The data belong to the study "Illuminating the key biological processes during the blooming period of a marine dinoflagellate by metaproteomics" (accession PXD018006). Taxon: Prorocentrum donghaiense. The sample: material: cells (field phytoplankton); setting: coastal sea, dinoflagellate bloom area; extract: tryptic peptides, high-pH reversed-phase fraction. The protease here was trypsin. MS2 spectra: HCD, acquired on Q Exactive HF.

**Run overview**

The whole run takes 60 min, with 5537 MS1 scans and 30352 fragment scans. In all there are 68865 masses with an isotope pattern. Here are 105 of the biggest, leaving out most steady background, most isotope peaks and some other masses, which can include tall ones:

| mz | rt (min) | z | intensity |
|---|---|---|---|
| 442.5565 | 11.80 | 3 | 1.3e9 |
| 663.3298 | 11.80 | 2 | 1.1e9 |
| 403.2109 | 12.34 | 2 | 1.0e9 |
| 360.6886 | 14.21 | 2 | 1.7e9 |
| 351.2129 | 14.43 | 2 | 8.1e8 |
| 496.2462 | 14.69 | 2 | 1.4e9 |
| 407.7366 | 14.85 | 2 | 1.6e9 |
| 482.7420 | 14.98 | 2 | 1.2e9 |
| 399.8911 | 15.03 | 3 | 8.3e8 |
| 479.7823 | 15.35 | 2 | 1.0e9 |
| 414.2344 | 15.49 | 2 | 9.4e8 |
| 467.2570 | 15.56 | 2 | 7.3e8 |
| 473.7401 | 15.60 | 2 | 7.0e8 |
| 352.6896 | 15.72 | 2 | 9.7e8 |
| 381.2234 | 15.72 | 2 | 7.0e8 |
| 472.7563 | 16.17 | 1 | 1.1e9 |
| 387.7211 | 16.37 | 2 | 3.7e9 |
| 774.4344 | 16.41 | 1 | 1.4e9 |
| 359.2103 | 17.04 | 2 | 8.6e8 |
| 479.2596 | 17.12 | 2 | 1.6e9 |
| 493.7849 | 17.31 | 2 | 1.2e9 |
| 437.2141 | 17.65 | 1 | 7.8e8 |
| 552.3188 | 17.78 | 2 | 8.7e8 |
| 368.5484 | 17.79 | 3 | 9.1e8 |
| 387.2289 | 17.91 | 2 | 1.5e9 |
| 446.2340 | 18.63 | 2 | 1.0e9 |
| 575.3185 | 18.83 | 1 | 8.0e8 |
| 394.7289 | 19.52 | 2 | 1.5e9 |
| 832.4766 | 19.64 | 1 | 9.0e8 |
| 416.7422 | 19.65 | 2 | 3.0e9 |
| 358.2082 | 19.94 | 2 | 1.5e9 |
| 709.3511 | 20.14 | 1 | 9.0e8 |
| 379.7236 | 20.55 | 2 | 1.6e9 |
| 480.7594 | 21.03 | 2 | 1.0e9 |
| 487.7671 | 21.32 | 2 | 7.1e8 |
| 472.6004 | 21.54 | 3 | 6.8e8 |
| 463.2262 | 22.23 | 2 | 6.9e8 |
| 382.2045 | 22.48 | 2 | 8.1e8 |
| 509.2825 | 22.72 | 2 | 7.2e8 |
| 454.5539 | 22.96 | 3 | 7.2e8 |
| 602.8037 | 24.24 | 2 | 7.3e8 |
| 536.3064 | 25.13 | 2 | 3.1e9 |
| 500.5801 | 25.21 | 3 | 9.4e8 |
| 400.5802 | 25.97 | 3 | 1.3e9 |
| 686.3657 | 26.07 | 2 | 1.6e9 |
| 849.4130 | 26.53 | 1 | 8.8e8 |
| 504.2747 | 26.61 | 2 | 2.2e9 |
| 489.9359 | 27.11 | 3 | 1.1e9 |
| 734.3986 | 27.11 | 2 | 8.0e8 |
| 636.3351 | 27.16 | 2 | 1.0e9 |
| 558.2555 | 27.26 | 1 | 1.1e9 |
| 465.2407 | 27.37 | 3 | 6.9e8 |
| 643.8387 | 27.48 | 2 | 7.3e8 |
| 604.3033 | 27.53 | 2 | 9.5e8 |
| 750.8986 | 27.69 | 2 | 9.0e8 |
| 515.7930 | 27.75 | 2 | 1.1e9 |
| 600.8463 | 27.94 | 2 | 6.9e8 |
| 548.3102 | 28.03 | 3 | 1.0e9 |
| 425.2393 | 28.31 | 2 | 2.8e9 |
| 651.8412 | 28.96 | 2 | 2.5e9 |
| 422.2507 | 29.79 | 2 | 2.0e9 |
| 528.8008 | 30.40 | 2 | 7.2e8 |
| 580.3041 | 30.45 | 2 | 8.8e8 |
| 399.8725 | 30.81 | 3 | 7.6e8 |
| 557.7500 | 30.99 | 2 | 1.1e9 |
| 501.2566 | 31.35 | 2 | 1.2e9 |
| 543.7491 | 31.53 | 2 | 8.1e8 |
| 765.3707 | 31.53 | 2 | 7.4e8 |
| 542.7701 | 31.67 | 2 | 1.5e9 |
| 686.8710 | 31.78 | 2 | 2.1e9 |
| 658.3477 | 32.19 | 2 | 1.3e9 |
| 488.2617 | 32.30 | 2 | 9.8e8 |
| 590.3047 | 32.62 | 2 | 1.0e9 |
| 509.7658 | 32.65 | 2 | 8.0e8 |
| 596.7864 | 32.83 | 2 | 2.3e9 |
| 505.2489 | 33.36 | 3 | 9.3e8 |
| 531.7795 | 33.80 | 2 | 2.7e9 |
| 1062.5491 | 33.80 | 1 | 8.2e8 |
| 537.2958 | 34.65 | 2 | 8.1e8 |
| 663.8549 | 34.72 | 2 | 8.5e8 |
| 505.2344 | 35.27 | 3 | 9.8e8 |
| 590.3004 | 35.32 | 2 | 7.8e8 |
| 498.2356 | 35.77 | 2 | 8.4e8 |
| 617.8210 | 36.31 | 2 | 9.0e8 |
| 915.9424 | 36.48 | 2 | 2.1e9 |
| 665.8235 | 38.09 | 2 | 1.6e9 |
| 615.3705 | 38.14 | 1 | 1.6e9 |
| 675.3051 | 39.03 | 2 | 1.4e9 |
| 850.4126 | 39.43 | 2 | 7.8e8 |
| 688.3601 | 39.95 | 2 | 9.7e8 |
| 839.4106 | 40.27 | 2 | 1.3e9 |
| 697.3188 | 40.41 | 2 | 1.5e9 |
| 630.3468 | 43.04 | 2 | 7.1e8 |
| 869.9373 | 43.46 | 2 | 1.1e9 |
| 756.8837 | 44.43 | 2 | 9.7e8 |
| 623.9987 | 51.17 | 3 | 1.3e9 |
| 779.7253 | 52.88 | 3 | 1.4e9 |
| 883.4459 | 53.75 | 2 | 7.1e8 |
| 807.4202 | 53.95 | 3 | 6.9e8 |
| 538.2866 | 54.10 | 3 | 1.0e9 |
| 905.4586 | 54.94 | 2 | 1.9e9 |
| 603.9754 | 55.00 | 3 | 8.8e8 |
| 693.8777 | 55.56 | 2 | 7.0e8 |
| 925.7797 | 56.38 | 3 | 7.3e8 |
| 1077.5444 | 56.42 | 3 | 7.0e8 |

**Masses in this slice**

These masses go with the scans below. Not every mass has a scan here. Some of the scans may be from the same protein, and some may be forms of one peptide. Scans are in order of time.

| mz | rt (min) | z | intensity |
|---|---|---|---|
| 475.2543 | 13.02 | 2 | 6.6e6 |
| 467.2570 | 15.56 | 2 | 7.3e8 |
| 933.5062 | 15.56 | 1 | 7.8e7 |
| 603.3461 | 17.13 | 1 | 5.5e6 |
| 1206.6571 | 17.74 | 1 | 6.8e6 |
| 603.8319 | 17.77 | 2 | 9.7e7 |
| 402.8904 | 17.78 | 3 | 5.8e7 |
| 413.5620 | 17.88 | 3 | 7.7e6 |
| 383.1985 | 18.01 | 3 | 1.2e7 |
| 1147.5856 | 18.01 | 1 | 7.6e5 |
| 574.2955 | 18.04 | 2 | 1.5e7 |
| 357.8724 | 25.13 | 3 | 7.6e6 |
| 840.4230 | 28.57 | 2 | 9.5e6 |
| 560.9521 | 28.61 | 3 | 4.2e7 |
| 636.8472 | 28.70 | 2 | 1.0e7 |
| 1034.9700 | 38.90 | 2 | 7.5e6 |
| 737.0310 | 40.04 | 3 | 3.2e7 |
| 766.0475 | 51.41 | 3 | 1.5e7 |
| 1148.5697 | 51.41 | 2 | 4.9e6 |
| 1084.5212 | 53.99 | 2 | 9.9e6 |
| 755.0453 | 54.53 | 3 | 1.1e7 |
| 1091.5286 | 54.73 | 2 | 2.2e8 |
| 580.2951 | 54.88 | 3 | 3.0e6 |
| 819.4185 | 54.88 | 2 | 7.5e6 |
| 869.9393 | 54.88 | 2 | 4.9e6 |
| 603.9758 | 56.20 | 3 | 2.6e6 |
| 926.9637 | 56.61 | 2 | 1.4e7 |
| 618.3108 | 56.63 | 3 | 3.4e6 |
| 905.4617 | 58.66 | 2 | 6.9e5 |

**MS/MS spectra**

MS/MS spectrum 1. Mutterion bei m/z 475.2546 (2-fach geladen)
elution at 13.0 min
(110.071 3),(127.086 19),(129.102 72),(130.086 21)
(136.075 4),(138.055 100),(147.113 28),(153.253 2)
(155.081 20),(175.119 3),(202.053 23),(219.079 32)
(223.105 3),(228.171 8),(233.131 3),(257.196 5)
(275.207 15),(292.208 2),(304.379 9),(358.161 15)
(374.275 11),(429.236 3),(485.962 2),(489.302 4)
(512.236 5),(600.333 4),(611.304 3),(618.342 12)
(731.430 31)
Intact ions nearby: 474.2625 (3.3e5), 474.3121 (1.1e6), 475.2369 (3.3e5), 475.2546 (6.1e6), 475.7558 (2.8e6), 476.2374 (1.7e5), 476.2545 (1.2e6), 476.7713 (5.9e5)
Peaks accounted for: 147.113 y1+; 275.207 y2+; 374.275 y3+; 489.302 y4+; 618.342 y5+; 731.430 y6+; 219.079 b2+; 129.102 y1-H2O+; 130.086 y1-NH3+; 257.196 y2-H2O+; 600.333 y5-H2O+; 155.081 b2-CH4SO+; 512.236 b5-CH4SO+; 611.304 b6-CH4SO+; 358.161 int. LED
Likeliest peptide: AM[+15.9949]LEDVKK (very strong)
Source protein: Uncharacterized protein (PCOR1329_LOCUS85558, A0ABN9YHM8, Prorocentrum cordatum)

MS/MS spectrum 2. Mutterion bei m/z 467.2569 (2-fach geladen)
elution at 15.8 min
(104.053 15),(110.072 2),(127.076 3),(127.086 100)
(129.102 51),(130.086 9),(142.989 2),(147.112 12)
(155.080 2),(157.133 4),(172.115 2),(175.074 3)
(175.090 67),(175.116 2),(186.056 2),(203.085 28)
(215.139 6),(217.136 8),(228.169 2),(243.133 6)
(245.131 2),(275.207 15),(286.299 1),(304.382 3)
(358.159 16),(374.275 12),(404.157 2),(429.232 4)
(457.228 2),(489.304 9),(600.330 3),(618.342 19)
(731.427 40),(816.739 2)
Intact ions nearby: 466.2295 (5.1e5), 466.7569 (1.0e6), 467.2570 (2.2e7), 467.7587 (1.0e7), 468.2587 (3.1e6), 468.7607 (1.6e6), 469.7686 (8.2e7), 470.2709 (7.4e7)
Compared with scan 1, the neutral mass is about 16.00 Da lighter. The peaks in common include that scan's y1+, y2+, y3+, y4+, y5+ and y6+. Moved by the same mass: scan 1's b2+ to 203.085.
Peaks accounted for: 147.112 y1+; 275.207 y2+; 374.275 y3+; 489.304 y4+; 618.342 y5+; 731.427 y6+; 203.085 b2+; 129.102 y1-H2O+; 130.086 y1-NH3+; 600.330 y5-H2O+; 175.090 a2+; 215.139 int. LE-CO; 217.136 int. ML-CO; 228.169 int. VK; 243.133 int. LE; 245.131 int. ML; 358.159 int. LED; 457.228 int. LEDV; 104.053 imm(M)
Likeliest peptide: AMLEDVKK (very strong)
Source protein: Uncharacterized protein (PCOR1329_LOCUS85558, A0ABN9YHM8, Prorocentrum cordatum)

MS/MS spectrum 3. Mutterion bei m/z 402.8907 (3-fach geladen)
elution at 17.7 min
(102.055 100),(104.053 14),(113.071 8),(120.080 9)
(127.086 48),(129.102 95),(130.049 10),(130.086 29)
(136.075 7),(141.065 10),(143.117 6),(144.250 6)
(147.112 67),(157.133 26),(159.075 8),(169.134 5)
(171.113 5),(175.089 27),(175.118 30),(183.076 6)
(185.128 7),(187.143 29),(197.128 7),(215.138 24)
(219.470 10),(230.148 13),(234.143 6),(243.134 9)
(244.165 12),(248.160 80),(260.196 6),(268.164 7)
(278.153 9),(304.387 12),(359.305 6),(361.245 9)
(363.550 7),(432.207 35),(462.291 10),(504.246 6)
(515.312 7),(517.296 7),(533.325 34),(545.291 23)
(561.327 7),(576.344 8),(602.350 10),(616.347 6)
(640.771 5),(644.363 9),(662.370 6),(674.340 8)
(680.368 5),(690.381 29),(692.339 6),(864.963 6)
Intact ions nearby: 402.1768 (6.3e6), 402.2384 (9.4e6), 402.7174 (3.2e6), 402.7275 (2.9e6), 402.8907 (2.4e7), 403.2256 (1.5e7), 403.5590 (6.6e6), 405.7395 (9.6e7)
Peaks accounted for: 147.112 y1+; 248.160 y2+; 361.245 y3+; 462.291 y4+; 533.325 y5+; 662.370 y6+; 432.207 b4+; 545.291 b5+; 674.340 b6+; 129.102 y1-H2O+; 130.086 y1-NH3+; 230.148 y2-H2O+; 515.312 y5-H2O+; 644.363 y6-H2O+; 517.296 a5+; 102.055 imm(E)
Likeliest peptide: KSSELEATITK (very strong)
Source protein: a variant or close relative of Uncharacterized protein (PCOR1329_LOCUS40559, A0ABN9TN49, Prorocentrum cordatum)

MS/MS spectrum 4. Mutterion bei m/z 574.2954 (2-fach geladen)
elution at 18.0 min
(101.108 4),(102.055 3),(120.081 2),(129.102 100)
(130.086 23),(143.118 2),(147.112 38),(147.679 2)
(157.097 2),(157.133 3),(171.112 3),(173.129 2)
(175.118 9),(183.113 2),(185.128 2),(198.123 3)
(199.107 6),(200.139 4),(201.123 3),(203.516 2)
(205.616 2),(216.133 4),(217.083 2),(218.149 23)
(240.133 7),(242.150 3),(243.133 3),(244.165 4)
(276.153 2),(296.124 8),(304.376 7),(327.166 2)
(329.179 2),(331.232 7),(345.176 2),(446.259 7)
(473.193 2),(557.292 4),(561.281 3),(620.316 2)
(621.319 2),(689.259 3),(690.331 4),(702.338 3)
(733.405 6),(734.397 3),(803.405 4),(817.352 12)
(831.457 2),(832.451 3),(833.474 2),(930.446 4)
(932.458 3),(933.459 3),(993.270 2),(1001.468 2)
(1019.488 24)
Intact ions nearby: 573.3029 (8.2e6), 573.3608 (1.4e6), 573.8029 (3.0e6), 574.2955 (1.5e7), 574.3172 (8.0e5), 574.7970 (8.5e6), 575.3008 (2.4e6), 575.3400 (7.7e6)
Peaks accounted for: 147.112 y1+; 218.149 y2+; 331.232 y3+; 446.259 y4+; 561.281 y5+; 690.331 y6+; 803.405 y7+; 932.458 y8+; 1019.488 y9+; 216.133 b2+; 345.176 b3+; 702.338 b6+; 817.352 b7+; 930.446 b8+; 1001.468 b9+; 129.102 y1-H2O+; 130.086 y1-NH3+; 200.139 y2-H2O+; 201.123 y2-NH3+; 198.123 b2-H2O+; 199.107 b2-NH3+; 327.166 b3-H2O+; 101.108 a1+; 157.133 int. IA-CO; 185.128 int. IA; 217.083 int. SE; 243.133 int. EL; 102.055 imm(E); 933.459 y8+ 13C
Likeliest peptide: KSELEDDIAK (very strong)
Source protein: Uncharacterized protein (PCOR1329_LOCUS40559, A0ABN9TN49, Prorocentrum cordatum)

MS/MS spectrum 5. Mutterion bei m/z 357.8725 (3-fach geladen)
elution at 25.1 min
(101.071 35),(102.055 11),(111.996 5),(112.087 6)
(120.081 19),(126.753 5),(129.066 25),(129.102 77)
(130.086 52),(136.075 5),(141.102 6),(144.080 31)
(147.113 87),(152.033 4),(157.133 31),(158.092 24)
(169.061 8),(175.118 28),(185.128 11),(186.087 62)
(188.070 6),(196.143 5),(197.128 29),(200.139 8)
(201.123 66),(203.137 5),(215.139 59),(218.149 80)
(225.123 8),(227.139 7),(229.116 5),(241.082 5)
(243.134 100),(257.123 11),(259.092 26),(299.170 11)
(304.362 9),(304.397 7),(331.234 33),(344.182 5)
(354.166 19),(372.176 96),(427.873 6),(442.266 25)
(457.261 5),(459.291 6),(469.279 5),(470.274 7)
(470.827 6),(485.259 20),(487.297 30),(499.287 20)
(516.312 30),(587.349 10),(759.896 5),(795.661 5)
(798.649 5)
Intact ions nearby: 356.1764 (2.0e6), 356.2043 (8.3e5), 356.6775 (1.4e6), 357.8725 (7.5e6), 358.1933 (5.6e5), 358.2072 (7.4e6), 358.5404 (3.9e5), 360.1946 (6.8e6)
Peaks accounted for: 147.113 y1+; 218.149 y2+; 331.234 y3+; 459.291 y4+; 516.312 y5+; 587.349 y6+; 243.134 b2+; 372.176 b3+; 485.259 b4+; 129.102 y1-H2O+; 130.086 y1-NH3+; 200.139 y2-H2O+; 201.123 y2-NH3+; 442.266 y4-NH3+; 499.287 y5-NH3+; 225.123 b2-H2O+; 354.166 b3-H2O+; 215.139 a2+; 344.182 a3+; 457.261 a4+; 129.066 int. AG; 157.133 int. LA-CO; 158.092 int. GQ-CO; 185.128 int. LA; 186.087 int. GQ; 257.123 int. AGQ; 299.170 int. GQI; 101.071 imm(Q); 102.055 imm(E)
Likeliest peptide: VE[+14.0157]ELAGQIAK (moderate) or VEE[+14.0157]LAGQIAK (very weak)
Source protein: Uncharacterized protein (PCOR1329_LOCUS85558, A0ABN9YHM8, Prorocentrum cordatum)

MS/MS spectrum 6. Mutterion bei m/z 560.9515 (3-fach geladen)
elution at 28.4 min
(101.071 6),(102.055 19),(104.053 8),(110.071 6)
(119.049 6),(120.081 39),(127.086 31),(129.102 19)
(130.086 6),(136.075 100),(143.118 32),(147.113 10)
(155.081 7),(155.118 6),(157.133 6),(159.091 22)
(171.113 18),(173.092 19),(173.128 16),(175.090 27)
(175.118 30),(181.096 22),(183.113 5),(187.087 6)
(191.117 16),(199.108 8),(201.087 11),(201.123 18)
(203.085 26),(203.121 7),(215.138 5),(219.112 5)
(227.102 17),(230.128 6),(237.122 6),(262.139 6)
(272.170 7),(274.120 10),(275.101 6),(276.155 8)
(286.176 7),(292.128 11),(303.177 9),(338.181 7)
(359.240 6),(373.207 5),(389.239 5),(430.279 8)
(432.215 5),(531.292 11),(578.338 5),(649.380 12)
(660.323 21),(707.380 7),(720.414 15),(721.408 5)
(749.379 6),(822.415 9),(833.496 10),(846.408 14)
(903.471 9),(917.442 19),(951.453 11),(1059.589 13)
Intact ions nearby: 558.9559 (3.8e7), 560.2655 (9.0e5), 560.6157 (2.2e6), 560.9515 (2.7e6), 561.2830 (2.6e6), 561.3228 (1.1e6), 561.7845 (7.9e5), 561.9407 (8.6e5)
Peaks accounted for: 175.118 y1+; 578.338 y4+; 649.380 y5+; 720.414 y6+; 833.496 y7+; 1059.589 y9+; 292.128 b2+; 274.120 b2-H2O+; 275.101 b2-NH3+; 101.071 imm(Q); 102.055 imm(E); 120.081 imm(F); 136.075 imm(Y)
Likeliest peptide: YQEAEPELAAQFKR via the M+1 peak (very strong)
Source protein: transketolase (PCOR1329_LOCUS19840, A0ABN9RHA0, Prorocentrum cordatum)

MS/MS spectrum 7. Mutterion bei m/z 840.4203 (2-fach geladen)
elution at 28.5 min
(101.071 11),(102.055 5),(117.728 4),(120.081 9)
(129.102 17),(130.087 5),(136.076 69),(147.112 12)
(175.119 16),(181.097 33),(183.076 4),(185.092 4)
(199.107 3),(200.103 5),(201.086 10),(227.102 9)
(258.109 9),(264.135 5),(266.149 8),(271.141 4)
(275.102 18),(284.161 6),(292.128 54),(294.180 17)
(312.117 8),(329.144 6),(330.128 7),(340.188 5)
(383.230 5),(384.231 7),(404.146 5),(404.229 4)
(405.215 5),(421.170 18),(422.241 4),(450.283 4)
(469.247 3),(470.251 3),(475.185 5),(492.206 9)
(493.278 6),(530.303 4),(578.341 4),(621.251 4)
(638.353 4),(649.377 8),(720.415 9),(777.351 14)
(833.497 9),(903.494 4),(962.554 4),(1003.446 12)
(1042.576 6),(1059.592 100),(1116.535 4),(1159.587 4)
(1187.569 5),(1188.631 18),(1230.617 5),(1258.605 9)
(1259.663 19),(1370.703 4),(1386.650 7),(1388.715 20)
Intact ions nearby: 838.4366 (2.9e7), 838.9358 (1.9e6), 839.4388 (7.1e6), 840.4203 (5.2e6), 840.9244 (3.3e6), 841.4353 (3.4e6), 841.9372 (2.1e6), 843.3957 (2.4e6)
Peaks accounted for: 175.119 y1+; 450.283 y3+; 578.341 y4+; 649.377 y5+; 720.415 y6+; 833.497 y7+; 1059.592 y9+; 530.303 y9++; 1188.631 y10+; 1259.663 y11+; 1388.715 y12+; 292.128 b2+; 421.170 b3+; 492.206 b4+; 621.251 b5+; 1042.576 y9-NH3+; 1370.703 y12-H2O+; 275.102 b2-NH3+; 404.146 b3-NH3+; 475.185 b4-NH3+; 264.135 a2+; 183.076 int. EA-H2O; 199.107 int. EP-CO; 200.103 int. AQ; 201.086 int. EA; 227.102 int. EP; 258.109 int. QE; 271.141 int. AAQ; 312.117 int. EAE-H2O; 329.144 int. QEA; 330.128 int. EAE; 340.188 int. PEL; 404.229 int. QFK; 101.071 imm(Q); 102.055 imm(E); 120.081 imm(F); 136.076 imm(Y)
Likeliest peptide: YQEAEPELAAQFKR (very strong)
Source protein: transketolase (PCOR1329_LOCUS19840, A0ABN9RHA0, Prorocentrum cordatum)

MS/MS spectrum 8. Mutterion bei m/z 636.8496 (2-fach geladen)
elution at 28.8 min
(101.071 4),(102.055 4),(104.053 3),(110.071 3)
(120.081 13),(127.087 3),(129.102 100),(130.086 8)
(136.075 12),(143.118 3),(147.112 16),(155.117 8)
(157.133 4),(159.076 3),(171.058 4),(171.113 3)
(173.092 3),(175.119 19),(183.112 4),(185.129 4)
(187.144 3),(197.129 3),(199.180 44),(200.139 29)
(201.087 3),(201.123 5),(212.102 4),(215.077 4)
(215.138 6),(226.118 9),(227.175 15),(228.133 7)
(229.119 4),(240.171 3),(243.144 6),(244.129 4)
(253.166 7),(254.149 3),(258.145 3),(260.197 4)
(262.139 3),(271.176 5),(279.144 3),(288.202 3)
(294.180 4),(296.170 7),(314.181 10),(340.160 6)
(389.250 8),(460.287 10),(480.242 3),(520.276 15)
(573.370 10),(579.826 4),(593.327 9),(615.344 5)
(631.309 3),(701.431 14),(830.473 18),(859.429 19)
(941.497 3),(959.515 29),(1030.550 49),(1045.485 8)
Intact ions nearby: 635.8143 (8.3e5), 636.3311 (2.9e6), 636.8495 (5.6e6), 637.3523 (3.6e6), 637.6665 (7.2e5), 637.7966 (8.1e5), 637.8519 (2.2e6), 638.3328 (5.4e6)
Peaks accounted for: 175.119 y1+; 288.202 y2+; 389.250 y3+; 460.287 y4+; 573.370 y5+; 701.431 y6+; 830.473 y7+; 959.515 y8+; 1030.550 y9+; 579.826 y10++; 243.144 b2+; 314.181 b3+; 271.176 y2-NH3+; 941.497 y8-H2O+; 226.118 b2-NH3+; 296.170 b3-H2O+; 101.071 imm(Q); 102.055 imm(E)
Likeliest peptide: [+43.0058]-AKAEEQLATLR (strong)
Source protein: Uncharacterized protein (PCOR1329_LOCUS40559, A0ABN9TN49, Prorocentrum cordatum)

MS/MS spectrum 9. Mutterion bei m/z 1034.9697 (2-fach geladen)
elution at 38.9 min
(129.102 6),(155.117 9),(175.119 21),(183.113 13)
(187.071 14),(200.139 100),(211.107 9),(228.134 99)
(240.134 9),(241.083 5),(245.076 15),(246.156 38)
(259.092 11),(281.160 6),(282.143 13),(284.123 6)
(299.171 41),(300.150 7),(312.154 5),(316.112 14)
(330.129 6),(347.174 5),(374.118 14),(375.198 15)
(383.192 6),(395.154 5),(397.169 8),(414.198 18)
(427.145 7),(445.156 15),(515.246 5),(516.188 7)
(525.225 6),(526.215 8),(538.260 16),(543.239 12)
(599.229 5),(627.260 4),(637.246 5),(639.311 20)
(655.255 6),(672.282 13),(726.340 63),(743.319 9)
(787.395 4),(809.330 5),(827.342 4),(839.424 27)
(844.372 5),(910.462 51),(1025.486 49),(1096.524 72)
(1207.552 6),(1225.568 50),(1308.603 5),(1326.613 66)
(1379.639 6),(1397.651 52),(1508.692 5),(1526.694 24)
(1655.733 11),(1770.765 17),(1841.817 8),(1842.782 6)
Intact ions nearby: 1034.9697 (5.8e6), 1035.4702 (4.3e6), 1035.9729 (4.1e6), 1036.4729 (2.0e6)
Peaks accounted for: -
Likeliest peptide: no confident match

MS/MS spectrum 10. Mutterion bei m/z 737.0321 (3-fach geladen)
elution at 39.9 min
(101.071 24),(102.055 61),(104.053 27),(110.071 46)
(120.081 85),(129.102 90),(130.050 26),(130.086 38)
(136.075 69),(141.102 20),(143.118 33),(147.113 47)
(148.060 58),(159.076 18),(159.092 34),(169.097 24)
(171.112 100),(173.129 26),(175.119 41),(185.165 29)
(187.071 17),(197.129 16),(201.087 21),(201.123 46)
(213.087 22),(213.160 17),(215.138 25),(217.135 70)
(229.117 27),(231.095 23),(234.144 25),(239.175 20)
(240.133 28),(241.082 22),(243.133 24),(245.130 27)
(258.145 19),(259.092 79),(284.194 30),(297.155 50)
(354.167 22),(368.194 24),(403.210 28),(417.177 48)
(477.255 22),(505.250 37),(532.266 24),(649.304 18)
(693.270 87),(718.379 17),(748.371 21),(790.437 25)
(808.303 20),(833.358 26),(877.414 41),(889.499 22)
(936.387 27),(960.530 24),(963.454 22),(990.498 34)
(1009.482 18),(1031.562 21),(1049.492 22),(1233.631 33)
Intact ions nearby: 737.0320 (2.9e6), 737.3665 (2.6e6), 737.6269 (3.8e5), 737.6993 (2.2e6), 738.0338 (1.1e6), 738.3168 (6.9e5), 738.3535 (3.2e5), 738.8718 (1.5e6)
Peaks accounted for: -
Likeliest peptide: unassigned

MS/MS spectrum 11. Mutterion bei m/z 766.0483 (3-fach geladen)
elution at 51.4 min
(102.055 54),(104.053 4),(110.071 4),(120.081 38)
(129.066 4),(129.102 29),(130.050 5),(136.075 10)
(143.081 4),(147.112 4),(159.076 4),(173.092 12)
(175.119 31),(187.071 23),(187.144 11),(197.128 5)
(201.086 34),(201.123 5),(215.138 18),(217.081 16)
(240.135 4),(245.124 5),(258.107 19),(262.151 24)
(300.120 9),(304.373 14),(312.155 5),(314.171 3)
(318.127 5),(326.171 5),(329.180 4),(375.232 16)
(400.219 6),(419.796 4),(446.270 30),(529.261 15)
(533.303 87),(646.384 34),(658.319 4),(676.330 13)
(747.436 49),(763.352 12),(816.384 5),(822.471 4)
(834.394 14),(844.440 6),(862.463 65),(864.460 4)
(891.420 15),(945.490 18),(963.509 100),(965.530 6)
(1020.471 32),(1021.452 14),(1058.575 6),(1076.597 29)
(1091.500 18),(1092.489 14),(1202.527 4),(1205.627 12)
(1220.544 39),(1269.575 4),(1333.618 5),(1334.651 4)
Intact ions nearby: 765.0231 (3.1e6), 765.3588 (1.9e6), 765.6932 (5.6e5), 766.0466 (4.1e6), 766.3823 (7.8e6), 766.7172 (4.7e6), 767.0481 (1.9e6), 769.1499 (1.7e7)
Peaks accounted for: 175.119 y1+; 262.151 y2+; 375.232 y3+; 446.270 y4+; 533.303 y5+; 646.384 y6+; 747.436 y7+; 862.463 y8+; 963.509 y9+; 1076.597 y10+; 1205.627 y11+; 329.180 b3+; 400.219 b4+; 529.261 b5+; 676.330 b6+; 763.352 b7+; 834.394 b8+; 891.420 b9+; 1020.471 b10+; 1091.500 b11+; 1220.544 b12+; 1333.618 b13+; 245.124 y2-NH3+; 844.440 y8-H2O+; 945.490 y9-H2O+; 1058.575 y10-H2O+; 240.135 b2-H2O+; 312.155 b3-NH3+; 658.319 b6-H2O+; 816.384 b8-H2O+; 1202.527 b12-H2O+; 129.066 int. AG; 143.081 int. AA; 159.076 int. SA; 173.092 int. EA-CO; 187.071 int. GE; 187.144 int. LT-CO; 197.128 int. LT-H2O; 201.086 int. EA; 201.123 int. LS; 215.138 int. LT; 217.081 int. TD; 258.107 int. AGE; 300.120 int. TDT-H2O; 314.171 int. AEL; 318.127 int. TDT; 102.055 imm(E); 120.081 imm(F)
Likeliest peptide: KEAAEFSAGEAELTDTLSALSR (very strong)
Source protein: Uncharacterized protein (PCOR1329_LOCUS40559, A0ABN9TN49, Prorocentrum cordatum)

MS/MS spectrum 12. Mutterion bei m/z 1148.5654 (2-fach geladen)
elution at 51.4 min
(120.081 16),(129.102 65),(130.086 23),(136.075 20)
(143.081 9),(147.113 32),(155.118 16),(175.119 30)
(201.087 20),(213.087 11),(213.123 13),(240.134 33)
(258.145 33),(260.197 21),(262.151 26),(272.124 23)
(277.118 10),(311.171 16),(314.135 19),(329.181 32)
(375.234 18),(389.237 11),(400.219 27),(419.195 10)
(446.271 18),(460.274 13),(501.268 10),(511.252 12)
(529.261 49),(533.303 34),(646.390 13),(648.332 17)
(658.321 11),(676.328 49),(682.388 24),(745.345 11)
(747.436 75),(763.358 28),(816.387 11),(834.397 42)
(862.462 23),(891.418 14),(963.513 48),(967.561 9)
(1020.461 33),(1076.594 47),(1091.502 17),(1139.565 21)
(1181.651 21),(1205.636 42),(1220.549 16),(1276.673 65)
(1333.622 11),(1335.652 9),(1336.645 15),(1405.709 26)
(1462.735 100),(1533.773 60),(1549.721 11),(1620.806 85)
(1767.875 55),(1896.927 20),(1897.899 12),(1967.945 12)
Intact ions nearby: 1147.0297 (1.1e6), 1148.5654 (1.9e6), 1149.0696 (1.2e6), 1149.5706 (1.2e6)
The same neutral mass as scan 11, in a different charge state and at about the same time. The peaks in common include scan 11's y4+, y5+, y6+, y7+, y8+, y9+, y10+ and y11+.
Peaks accounted for: 175.119 y1+; 262.151 y2+; 375.234 y3+; 446.271 y4+; 533.303 y5+; 646.390 y6+; 747.436 y7+; 862.462 y8+; 963.513 y9+; 1076.594 y10+; 1205.636 y11+; 1276.673 y12+; 1405.709 y13+; 1462.735 y14+; 1533.773 y15+; 1620.806 y16+; 1767.875 y17+; 1896.927 y18+; 1967.945 y19+; 258.145 b2+; 329.181 b3+; 400.219 b4+; 529.261 b5+; 676.328 b6+; 763.358 b7+; 834.397 b8+; 891.418 b9+; 1020.461 b10+; 1091.502 b11+; 1220.549 b12+; 1333.622 b13+; 240.134 b2-H2O+; 311.171 b3-H2O+; 511.252 b5-H2O+; 658.321 b6-H2O+; 745.345 b7-H2O+; 816.387 b8-H2O+; 501.268 a5+; 648.332 a6+; 1139.565 precursor-H2O++; 143.081 int. AA; 201.087 int. EA; 272.124 int. EAA; 277.118 int. EF; 419.195 int. AAEF; 120.081 imm(F)
Likeliest peptide: KEAAEFSAGEAELTDTLSALSR (very strong)
Source protein: Uncharacterized protein (PCOR1329_LOCUS40559, A0ABN9TN49, Prorocentrum cordatum)

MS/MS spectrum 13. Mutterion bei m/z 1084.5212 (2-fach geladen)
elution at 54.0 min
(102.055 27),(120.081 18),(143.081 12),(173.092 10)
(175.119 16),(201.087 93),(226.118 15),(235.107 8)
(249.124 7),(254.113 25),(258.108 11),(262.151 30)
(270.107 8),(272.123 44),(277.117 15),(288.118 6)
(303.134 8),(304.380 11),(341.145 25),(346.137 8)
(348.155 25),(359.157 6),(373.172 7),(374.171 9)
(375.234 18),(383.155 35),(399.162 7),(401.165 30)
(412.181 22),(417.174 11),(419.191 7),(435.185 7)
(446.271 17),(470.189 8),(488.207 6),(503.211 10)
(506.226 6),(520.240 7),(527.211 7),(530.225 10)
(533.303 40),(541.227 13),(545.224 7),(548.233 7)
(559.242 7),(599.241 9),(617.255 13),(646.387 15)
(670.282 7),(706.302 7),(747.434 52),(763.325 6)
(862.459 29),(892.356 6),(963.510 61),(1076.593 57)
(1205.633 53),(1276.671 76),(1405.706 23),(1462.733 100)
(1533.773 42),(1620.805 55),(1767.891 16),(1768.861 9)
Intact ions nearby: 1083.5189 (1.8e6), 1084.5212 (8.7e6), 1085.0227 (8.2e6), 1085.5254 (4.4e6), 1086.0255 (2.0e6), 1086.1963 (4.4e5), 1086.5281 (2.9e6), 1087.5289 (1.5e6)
Against scan 12, this peptide measures about 128.09 Da lighter. Shared peaks include scan 12's y9+, y10+, y11+, y12+, y13+, y14+, y15+ and y16+. Shifted by that mass: that scan's b3+ to 201.087 (b2+ here), b4+ to 272.123 (b3+ here), b5+ to 401.165 (b4+ here), b6+ to 548.233 (b5+ here), b8+ to 706.302 (b7+ here).
Peaks accounted for: 175.119 y1+; 262.151 y2+; 375.234 y3+; 446.271 y4+; 533.303 y5+; 646.387 y6+; 747.434 y7+; 862.459 y8+; 963.510 y9+; 1076.593 y10+; 1205.633 y11+; 1276.671 y12+; 1405.706 y13+; 1462.733 y14+; 1533.773 y15+; 1620.805 y16+; 201.087 b2+; 272.123 b3+; 401.165 b4+; 548.233 b5+; 706.302 b7+; 763.325 b8+; 254.113 b3-H2O+; 383.155 b4-H2O+; 530.225 b5-H2O+; 617.255 b6-H2O+; 102.055 a1+; 173.092 a2+; 373.172 a4+; 520.240 a5+; 143.081 int. AA; 235.107 int. FS; 249.124 int. EF-CO; 258.108 int. AGE; 277.117 int. EF; 348.155 int. AEF; 419.191 int. AAEF; 435.185 int. AEFS; 120.081 imm(F)
Likeliest peptide: EAAEFSAGEAELTDTLSALSR (very strong)
Source protein: Uncharacterized protein (PCOR1329_LOCUS40559, A0ABN9TN49, Prorocentrum cordatum)

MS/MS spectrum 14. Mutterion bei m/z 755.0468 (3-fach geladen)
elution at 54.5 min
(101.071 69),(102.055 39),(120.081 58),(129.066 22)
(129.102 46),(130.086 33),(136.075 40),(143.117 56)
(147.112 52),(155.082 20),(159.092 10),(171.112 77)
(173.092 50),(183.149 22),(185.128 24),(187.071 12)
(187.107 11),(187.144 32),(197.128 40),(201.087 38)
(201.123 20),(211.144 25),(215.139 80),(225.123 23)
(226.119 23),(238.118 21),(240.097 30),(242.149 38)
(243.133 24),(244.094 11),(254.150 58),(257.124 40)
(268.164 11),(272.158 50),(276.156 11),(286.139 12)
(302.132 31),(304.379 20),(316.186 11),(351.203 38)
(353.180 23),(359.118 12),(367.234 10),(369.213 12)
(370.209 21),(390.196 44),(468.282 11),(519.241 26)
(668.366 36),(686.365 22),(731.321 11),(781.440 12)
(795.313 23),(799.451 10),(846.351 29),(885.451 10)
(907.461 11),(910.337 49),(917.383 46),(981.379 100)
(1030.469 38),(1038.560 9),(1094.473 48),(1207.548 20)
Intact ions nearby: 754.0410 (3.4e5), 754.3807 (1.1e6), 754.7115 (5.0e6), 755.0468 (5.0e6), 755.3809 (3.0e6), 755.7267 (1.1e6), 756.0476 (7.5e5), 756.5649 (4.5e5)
Peaks accounted for: -
Likeliest peptide: unknown

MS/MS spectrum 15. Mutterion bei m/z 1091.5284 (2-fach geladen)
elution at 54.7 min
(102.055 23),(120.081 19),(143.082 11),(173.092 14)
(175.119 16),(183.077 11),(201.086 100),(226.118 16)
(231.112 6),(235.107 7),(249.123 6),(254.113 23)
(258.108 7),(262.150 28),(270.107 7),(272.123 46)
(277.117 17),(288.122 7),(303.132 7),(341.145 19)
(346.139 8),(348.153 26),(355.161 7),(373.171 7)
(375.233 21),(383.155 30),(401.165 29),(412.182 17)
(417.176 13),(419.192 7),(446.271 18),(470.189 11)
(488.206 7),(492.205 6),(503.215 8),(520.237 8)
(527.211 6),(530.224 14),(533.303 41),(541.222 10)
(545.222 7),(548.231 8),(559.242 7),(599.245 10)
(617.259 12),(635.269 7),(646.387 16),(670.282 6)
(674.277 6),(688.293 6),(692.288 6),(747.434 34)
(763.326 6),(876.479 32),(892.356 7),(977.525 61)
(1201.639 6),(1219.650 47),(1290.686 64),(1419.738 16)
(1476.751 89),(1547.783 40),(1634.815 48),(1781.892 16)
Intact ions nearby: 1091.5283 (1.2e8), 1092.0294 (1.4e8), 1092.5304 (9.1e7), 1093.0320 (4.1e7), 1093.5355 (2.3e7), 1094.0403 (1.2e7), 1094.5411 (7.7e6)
Peaks accounted for: -
Likeliest peptide: not identified

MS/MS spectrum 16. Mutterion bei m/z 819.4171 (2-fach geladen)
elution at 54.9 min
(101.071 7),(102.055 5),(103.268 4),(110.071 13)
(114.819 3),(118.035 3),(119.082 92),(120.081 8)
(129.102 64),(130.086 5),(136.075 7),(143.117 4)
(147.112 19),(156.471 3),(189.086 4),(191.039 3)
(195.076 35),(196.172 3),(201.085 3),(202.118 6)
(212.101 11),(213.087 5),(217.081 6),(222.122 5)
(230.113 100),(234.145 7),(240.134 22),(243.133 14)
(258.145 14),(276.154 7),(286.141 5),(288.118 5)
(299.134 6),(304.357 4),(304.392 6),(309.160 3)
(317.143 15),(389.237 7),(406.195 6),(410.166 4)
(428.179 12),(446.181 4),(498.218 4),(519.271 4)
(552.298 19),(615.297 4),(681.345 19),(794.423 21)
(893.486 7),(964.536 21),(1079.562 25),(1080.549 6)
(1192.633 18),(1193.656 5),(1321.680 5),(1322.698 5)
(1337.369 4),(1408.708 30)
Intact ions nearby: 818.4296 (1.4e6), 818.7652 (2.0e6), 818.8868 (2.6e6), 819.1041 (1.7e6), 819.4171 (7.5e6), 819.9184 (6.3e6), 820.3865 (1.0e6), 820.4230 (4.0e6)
Peaks accounted for: 147.112 y1+; 276.154 y2+; 389.237 y3+; 552.298 y4+; 681.345 y5+; 794.423 y6+; 893.486 y7+; 964.536 y8+; 1079.562 y9+; 1192.633 y10+; 1321.680 y11+; 1408.708 y12+; 230.113 b2+; 317.143 b3+; 446.181 b4+; 129.102 y1-H2O+; 130.086 y1-NH3+; 258.145 y2-H2O+; 212.101 b2-H2O+; 213.087 b2-NH3+; 299.134 b3-H2O+; 428.179 b4-H2O+; 202.118 a2+; 189.086 int. SE-CO; 217.081 int. SE; 243.133 int. EL; 406.195 int. LEY; 101.071 imm(Q); 102.055 imm(E); 136.075 imm(Y)
Likeliest peptide: TQSELDAVLEYLEK (very strong)
Source protein: Uncharacterized protein (PCOR1329_LOCUS85558, A0ABN9YHM8, Prorocentrum cordatum)

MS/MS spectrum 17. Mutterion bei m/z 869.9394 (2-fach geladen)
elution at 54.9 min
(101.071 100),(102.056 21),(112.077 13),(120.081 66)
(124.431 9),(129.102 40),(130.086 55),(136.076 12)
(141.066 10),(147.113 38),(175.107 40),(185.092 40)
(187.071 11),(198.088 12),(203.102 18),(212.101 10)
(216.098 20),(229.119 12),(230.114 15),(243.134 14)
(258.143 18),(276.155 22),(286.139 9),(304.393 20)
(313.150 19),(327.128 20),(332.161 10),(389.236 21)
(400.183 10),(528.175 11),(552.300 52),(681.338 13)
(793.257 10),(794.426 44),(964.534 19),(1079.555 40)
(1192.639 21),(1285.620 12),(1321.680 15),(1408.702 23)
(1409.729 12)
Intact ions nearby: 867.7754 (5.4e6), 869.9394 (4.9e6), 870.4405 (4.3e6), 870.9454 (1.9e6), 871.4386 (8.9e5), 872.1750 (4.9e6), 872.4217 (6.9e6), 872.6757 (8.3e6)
Relative to scan 16, the neutral mass is about 101.04 Da heavier. The two peak together, so the shorter may have broken off the longer in the ion source. Recurring here: scan 16's y4+, y5+, y6+, y8+, y9+, y10+, y11+ and y12+.
Peaks accounted for: 147.113 y1+; 276.155 y2+; 389.236 y3+; 552.300 y4+; 681.338 y5+; 794.426 y6+; 964.534 y8+; 1079.555 y9+; 1192.639 y10+; 1321.680 y11+; 1408.702 y12+; 203.102 b2+; 129.102 y1-H2O+; 130.086 y1-NH3+; 258.143 y2-H2O+; 185.092 b2-H2O+; 313.150 b3-H2O+; 400.183 b4-H2O+; 175.107 a2+; 187.071 int. DA; 198.088 int. QS-H2O; 212.101 int. TQ-H2O; 216.098 int. QS; 229.119 int. LD; 230.114 int. TQ; 243.134 int. EL; 286.139 int. DAV; 101.071 imm(Q); 102.056 imm(E); 136.076 imm(Y)
Likeliest peptide: TTQSELDAVLEYLEK (very strong)
Source protein: Uncharacterized protein (PCOR1329_LOCUS85558, A0ABN9YHM8, Prorocentrum cordatum)

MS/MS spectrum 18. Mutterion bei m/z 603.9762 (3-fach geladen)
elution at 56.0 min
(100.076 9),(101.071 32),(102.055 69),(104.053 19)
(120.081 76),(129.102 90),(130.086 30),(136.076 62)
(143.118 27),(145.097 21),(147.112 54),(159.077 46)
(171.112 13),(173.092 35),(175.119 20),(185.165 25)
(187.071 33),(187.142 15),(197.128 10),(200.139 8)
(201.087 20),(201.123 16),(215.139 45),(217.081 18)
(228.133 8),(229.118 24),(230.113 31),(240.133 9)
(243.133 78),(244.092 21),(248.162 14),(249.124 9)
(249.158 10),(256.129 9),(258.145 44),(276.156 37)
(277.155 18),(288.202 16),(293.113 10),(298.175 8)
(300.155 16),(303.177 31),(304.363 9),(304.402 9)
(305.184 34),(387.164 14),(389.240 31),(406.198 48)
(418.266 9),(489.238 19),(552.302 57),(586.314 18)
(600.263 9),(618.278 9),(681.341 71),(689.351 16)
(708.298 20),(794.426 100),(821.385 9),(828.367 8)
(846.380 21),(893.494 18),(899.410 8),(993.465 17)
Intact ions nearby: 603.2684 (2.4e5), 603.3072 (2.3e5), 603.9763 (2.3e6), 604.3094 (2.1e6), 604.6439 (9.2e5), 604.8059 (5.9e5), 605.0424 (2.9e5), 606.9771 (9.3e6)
Compared with scan 17, this peptide measures about 71.04 Da heavier. Shared peaks include that scan's y1+, y2+, y3+, y4+, y5+ and y6+.
Peaks accounted for: 147.112 y1+; 276.156 y2+; 389.240 y3+; 552.302 y4+; 681.341 y5+; 794.426 y6+; 893.494 y7+; 173.092 b2+; 489.238 b5+; 618.278 b6+; 846.380 b8+; 129.102 y1-H2O+; 130.086 y1-NH3+; 258.145 y2-H2O+; 256.129 b3-H2O+; 600.263 b6-H2O+; 828.367 b8-H2O+; 899.410 b9-H2O+; 145.097 a2+; 300.155 int. LDA; 406.198 int. LEY; 101.071 imm(Q); 102.055 imm(E); 136.076 imm(Y)
Likeliest peptide: ATTQSELDAVLEYLEK (very strong)
Source protein: Uncharacterized protein (PCOR1329_LOCUS85558, A0ABN9YHM8, Prorocentrum cordatum)

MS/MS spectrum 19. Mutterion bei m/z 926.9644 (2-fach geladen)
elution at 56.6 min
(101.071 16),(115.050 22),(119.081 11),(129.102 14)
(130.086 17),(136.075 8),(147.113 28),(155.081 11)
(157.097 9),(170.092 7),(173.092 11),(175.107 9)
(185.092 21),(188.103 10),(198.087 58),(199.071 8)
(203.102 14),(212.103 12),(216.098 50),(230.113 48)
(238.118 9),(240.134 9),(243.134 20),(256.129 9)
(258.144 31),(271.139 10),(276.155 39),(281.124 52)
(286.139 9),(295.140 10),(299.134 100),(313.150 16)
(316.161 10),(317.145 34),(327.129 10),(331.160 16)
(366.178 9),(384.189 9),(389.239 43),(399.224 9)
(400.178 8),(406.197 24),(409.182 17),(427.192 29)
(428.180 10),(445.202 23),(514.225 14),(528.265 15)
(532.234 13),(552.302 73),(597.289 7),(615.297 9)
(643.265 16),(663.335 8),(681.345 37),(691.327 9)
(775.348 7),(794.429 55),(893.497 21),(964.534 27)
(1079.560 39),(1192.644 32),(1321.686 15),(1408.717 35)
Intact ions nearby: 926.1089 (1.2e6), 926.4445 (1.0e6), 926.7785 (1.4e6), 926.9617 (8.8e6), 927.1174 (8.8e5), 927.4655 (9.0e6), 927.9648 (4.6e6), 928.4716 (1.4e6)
Compared with scan 18, this peptide measures about 43.01 Da heavier. The peaks in common include that scan's y1+, y2+, y3+, y4+, y5+, y6+ and y7+. Shifted by that mass: scan 18's b2+ to 216.098, b5+ to 532.234.
Peaks accounted for: 147.113 y1+; 276.155 y2+; 389.239 y3+; 552.302 y4+; 681.345 y5+; 794.429 y6+; 893.497 y7+; 964.534 y8+; 1079.560 y9+; 1192.644 y10+; 1321.686 y11+; 1408.717 y12+; 115.050 b1+; 216.098 b2+; 317.145 b3+; 445.202 b4+; 532.234 b5+; 129.102 y1-H2O+; 130.086 y1-NH3+; 258.144 y2-H2O+; 663.335 y5-H2O+; 198.087 b2-H2O+; 299.134 b3-H2O+; 427.192 b4-H2O+; 428.180 b4-NH3+; 514.225 b5-H2O+; 643.265 b6-H2O+; 188.103 a2+; 175.107 int. TT-CO; 185.092 int. TT-H2O; 203.102 int. TT; 212.103 int. TQ-H2O; 230.113 int. TQ; 243.134 int. EL; 286.139 int. DAV; 313.150 int. TTQ-H2O; 331.160 int. TTQ; 399.224 int. LDAV; 406.197 int. LEY; 101.071 imm(Q); 136.075 imm(Y)
Likeliest peptide: [+43.0058]-ATTQSELDAVLEYLEK (strong)
Source protein: Uncharacterized protein (PCOR1329_LOCUS85558, A0ABN9YHM8, Prorocentrum cordatum)

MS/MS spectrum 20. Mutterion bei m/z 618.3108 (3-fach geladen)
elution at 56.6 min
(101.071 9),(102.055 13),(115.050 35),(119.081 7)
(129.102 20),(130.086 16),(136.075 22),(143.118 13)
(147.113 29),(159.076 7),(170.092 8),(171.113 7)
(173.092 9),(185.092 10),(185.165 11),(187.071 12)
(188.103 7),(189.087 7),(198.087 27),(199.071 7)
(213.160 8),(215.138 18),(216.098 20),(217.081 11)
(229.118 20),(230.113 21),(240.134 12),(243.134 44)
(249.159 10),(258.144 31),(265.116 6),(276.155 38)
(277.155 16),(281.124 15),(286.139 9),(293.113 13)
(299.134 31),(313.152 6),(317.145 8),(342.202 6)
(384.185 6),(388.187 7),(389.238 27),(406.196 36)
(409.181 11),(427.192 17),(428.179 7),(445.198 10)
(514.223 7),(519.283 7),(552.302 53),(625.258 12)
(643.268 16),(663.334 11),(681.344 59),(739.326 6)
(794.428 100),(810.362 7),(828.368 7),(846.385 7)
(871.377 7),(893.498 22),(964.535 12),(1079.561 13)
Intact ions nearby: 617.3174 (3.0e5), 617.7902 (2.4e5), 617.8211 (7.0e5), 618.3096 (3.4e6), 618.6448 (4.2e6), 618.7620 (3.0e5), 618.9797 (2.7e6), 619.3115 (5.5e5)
The same neutral mass as scan 19, at another charge and at about the same time. Shared peaks include scan 19's y2+, y3+, y4+, y5+, y6+, y7+, y8+ and y9+.
Peaks accounted for: 147.113 y1+; 276.155 y2+; 389.238 y3+; 552.302 y4+; 681.344 y5+; 794.428 y6+; 893.498 y7+; 964.535 y8+; 1079.561 y9+; 115.050 b1+; 216.098 b2+; 317.145 b3+; 129.102 y1-H2O+; 130.086 y1-NH3+; 258.144 y2-H2O+; 663.334 y5-H2O+; 198.087 b2-H2O+; 299.134 b3-H2O+; 427.192 b4-H2O+; 428.179 b4-NH3+; 514.223 b5-H2O+; 643.268 b6-H2O+; 871.377 b8-H2O+; 188.103 a2+; 143.118 int. AV-CO; 159.076 int. DA-CO; 171.113 int. AV; 185.165 int. VL-CO; 187.071 int. DA; 189.087 int. SE-CO; 199.071 int. SE-H2O; 213.160 int. VL; 215.138 int. EL-CO; 217.081 int. SE; 229.118 int. LD; 230.113 int. TQ; 243.134 int. EL; 249.159 int. YL-CO; 265.116 int. EY-CO; 277.155 int. YL; 286.139 int. DAV; 293.113 int. EY; 342.202 int. VLE; 388.187 int. LEY-H2O; 406.196 int. LEY; 519.283 int. LEYL; 101.071 imm(Q); 102.055 imm(E); 136.075 imm(Y)
Likeliest peptide: [+43.0058]-ATTQSELDAVLEYLEK (strong)
Source protein: Uncharacterized protein (PCOR1329_LOCUS85558, A0ABN9YHM8, Prorocentrum cordatum)

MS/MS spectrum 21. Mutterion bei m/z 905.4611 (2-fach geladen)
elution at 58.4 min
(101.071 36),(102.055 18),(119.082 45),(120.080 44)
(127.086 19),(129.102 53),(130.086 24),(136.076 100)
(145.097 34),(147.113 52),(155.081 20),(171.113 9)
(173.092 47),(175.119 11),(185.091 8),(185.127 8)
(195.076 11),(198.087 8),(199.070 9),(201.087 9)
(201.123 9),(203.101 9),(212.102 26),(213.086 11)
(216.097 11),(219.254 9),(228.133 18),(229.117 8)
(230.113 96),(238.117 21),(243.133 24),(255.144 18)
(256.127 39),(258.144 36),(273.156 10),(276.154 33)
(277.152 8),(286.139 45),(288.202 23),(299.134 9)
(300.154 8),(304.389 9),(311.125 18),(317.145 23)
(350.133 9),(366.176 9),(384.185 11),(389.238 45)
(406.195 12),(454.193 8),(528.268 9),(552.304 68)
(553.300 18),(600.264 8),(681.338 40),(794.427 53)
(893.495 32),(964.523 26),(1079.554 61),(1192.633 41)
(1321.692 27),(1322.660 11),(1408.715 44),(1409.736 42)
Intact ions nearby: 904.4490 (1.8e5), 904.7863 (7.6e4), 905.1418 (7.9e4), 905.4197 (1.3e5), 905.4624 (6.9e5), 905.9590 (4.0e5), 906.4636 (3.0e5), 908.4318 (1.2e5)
The same neutral mass as scan 18, in a different charge state, but 2 min later. The peaks in common include that scan's b2+, y1+, y2+, y3+, y4+, y5+, y6+ and y7+.
Peaks accounted for: 147.113 y1+; 276.154 y2+; 389.238 y3+; 552.304 y4+; 681.338 y5+; 794.427 y6+; 893.495 y7+; 964.523 y8+; 1079.554 y9+; 1192.633 y10+; 1321.692 y11+; 1408.715 y12+; 173.092 b2+; 129.102 y1-H2O+; 130.086 y1-NH3+; 258.144 y2-H2O+; 155.081 b2-H2O+; 256.127 b3-H2O+; 384.185 b4-H2O+; 600.264 b6-H2O+; 145.097 a2+; 171.113 int. AV; 185.091 int. TT-H2O; 198.087 int. QS-H2O; 201.123 int. LD-CO; 203.101 int. TT; 212.102 int. TQ-H2O; 216.097 int. QS; 229.117 int. LD; 230.113 int. TQ; 243.133 int. EL; 277.152 int. YL; 286.139 int. DAV; 299.134 int. TQS-H2O; 300.154 int. LDA; 317.145 int. TQS; 406.195 int. LEY; 101.071 imm(Q); 102.055 imm(E); 136.076 imm(Y)
Likeliest peptide: ATTQSELDAVLEYLEK (very strong)
Source protein: Uncharacterized protein (PCOR1329_LOCUS85558, A0ABN9YHM8, Prorocentrum cordatum)

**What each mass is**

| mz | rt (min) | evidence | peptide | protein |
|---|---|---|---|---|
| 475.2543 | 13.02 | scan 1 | AM[+15.9949]LEDVKK | Uncharacterized protein (A0ABN9YHM8) |
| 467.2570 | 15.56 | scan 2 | AMLEDVKK | Uncharacterized protein (A0ABN9YHM8) |
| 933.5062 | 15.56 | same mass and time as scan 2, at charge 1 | AMLEDVKK | Uncharacterized protein (A0ABN9YHM8) |
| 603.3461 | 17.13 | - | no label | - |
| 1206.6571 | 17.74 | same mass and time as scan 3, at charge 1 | KSSELEATITK | a variant or close relative of Uncharacterized protein (A0ABN9TN49) |
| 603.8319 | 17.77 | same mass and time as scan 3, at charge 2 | KSSELEATITK | a variant or close relative of Uncharacterized protein (A0ABN9TN49) |
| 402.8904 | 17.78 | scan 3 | KSSELEATITK | a variant or close relative of Uncharacterized protein (A0ABN9TN49) |
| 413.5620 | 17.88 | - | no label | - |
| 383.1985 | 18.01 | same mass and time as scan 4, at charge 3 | KSELEDDIAK | Uncharacterized protein (A0ABN9TN49) |
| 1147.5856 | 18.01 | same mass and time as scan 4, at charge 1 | KSELEDDIAK | Uncharacterized protein (A0ABN9TN49) |
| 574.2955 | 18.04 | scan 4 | KSELEDDIAK | Uncharacterized protein (A0ABN9TN49) |
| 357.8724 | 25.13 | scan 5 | VE[+14.0157]ELAGQIAK (site uncertain) | Uncharacterized protein (A0ABN9YHM8) |
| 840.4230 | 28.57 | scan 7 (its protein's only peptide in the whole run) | YQEAEPELAAQFKR | transketolase (A0ABN9RHA0) (rests on one peptide) |
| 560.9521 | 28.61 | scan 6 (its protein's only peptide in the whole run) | YQEAEPELAAQFKR via the M+1 peak | transketolase (A0ABN9RHA0) (rests on one peptide) |
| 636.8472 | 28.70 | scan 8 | [+43.0058]-AKAEEQLATLR | Uncharacterized protein (A0ABN9TN49) |
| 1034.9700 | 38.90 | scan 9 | no label | - |
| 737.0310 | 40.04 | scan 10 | no label | - |
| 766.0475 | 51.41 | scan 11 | KEAAEFSAGEAELTDTLSALSR | Uncharacterized protein (A0ABN9TN49) |
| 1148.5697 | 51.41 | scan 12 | KEAAEFSAGEAELTDTLSALSR | Uncharacterized protein (A0ABN9TN49) |
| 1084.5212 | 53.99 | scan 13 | EAAEFSAGEAELTDTLSALSR | Uncharacterized protein (A0ABN9TN49) |
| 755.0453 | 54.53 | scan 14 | no label | - |
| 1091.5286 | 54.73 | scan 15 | no label | - |
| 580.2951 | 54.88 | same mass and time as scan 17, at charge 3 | TTQSELDAVLEYLEK | Uncharacterized protein (A0ABN9YHM8) |
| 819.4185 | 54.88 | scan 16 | TQSELDAVLEYLEK | Uncharacterized protein (A0ABN9YHM8) |
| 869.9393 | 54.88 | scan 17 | TTQSELDAVLEYLEK | Uncharacterized protein (A0ABN9YHM8) |
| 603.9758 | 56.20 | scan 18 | ATTQSELDAVLEYLEK | Uncharacterized protein (A0ABN9YHM8) |
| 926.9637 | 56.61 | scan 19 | [+43.0058]-ATTQSELDAVLEYLEK | Uncharacterized protein (A0ABN9YHM8) |
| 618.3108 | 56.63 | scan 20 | [+43.0058]-ATTQSELDAVLEYLEK | Uncharacterized protein (A0ABN9YHM8) |
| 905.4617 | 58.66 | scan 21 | ATTQSELDAVLEYLEK | Uncharacterized protein (A0ABN9YHM8) |

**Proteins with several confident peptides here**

- Scans 1, 2, 5, 16, 17, 18, 19, 20 and 21: 5 peptides of Uncharacterized protein (PCOR1329_LOCUS85558, A0ABN9YHM8, Prorocentrum cordatum). These scans cover residues 94-103, 295-302 and 611-626 of its 660 residues.
- Scans 3, 4, 8, 11, 12 and 13: 5 peptides of Uncharacterized protein (PCOR1329_LOCUS40559, A0ABN9TN49, Prorocentrum cordatum) or of its close relatives.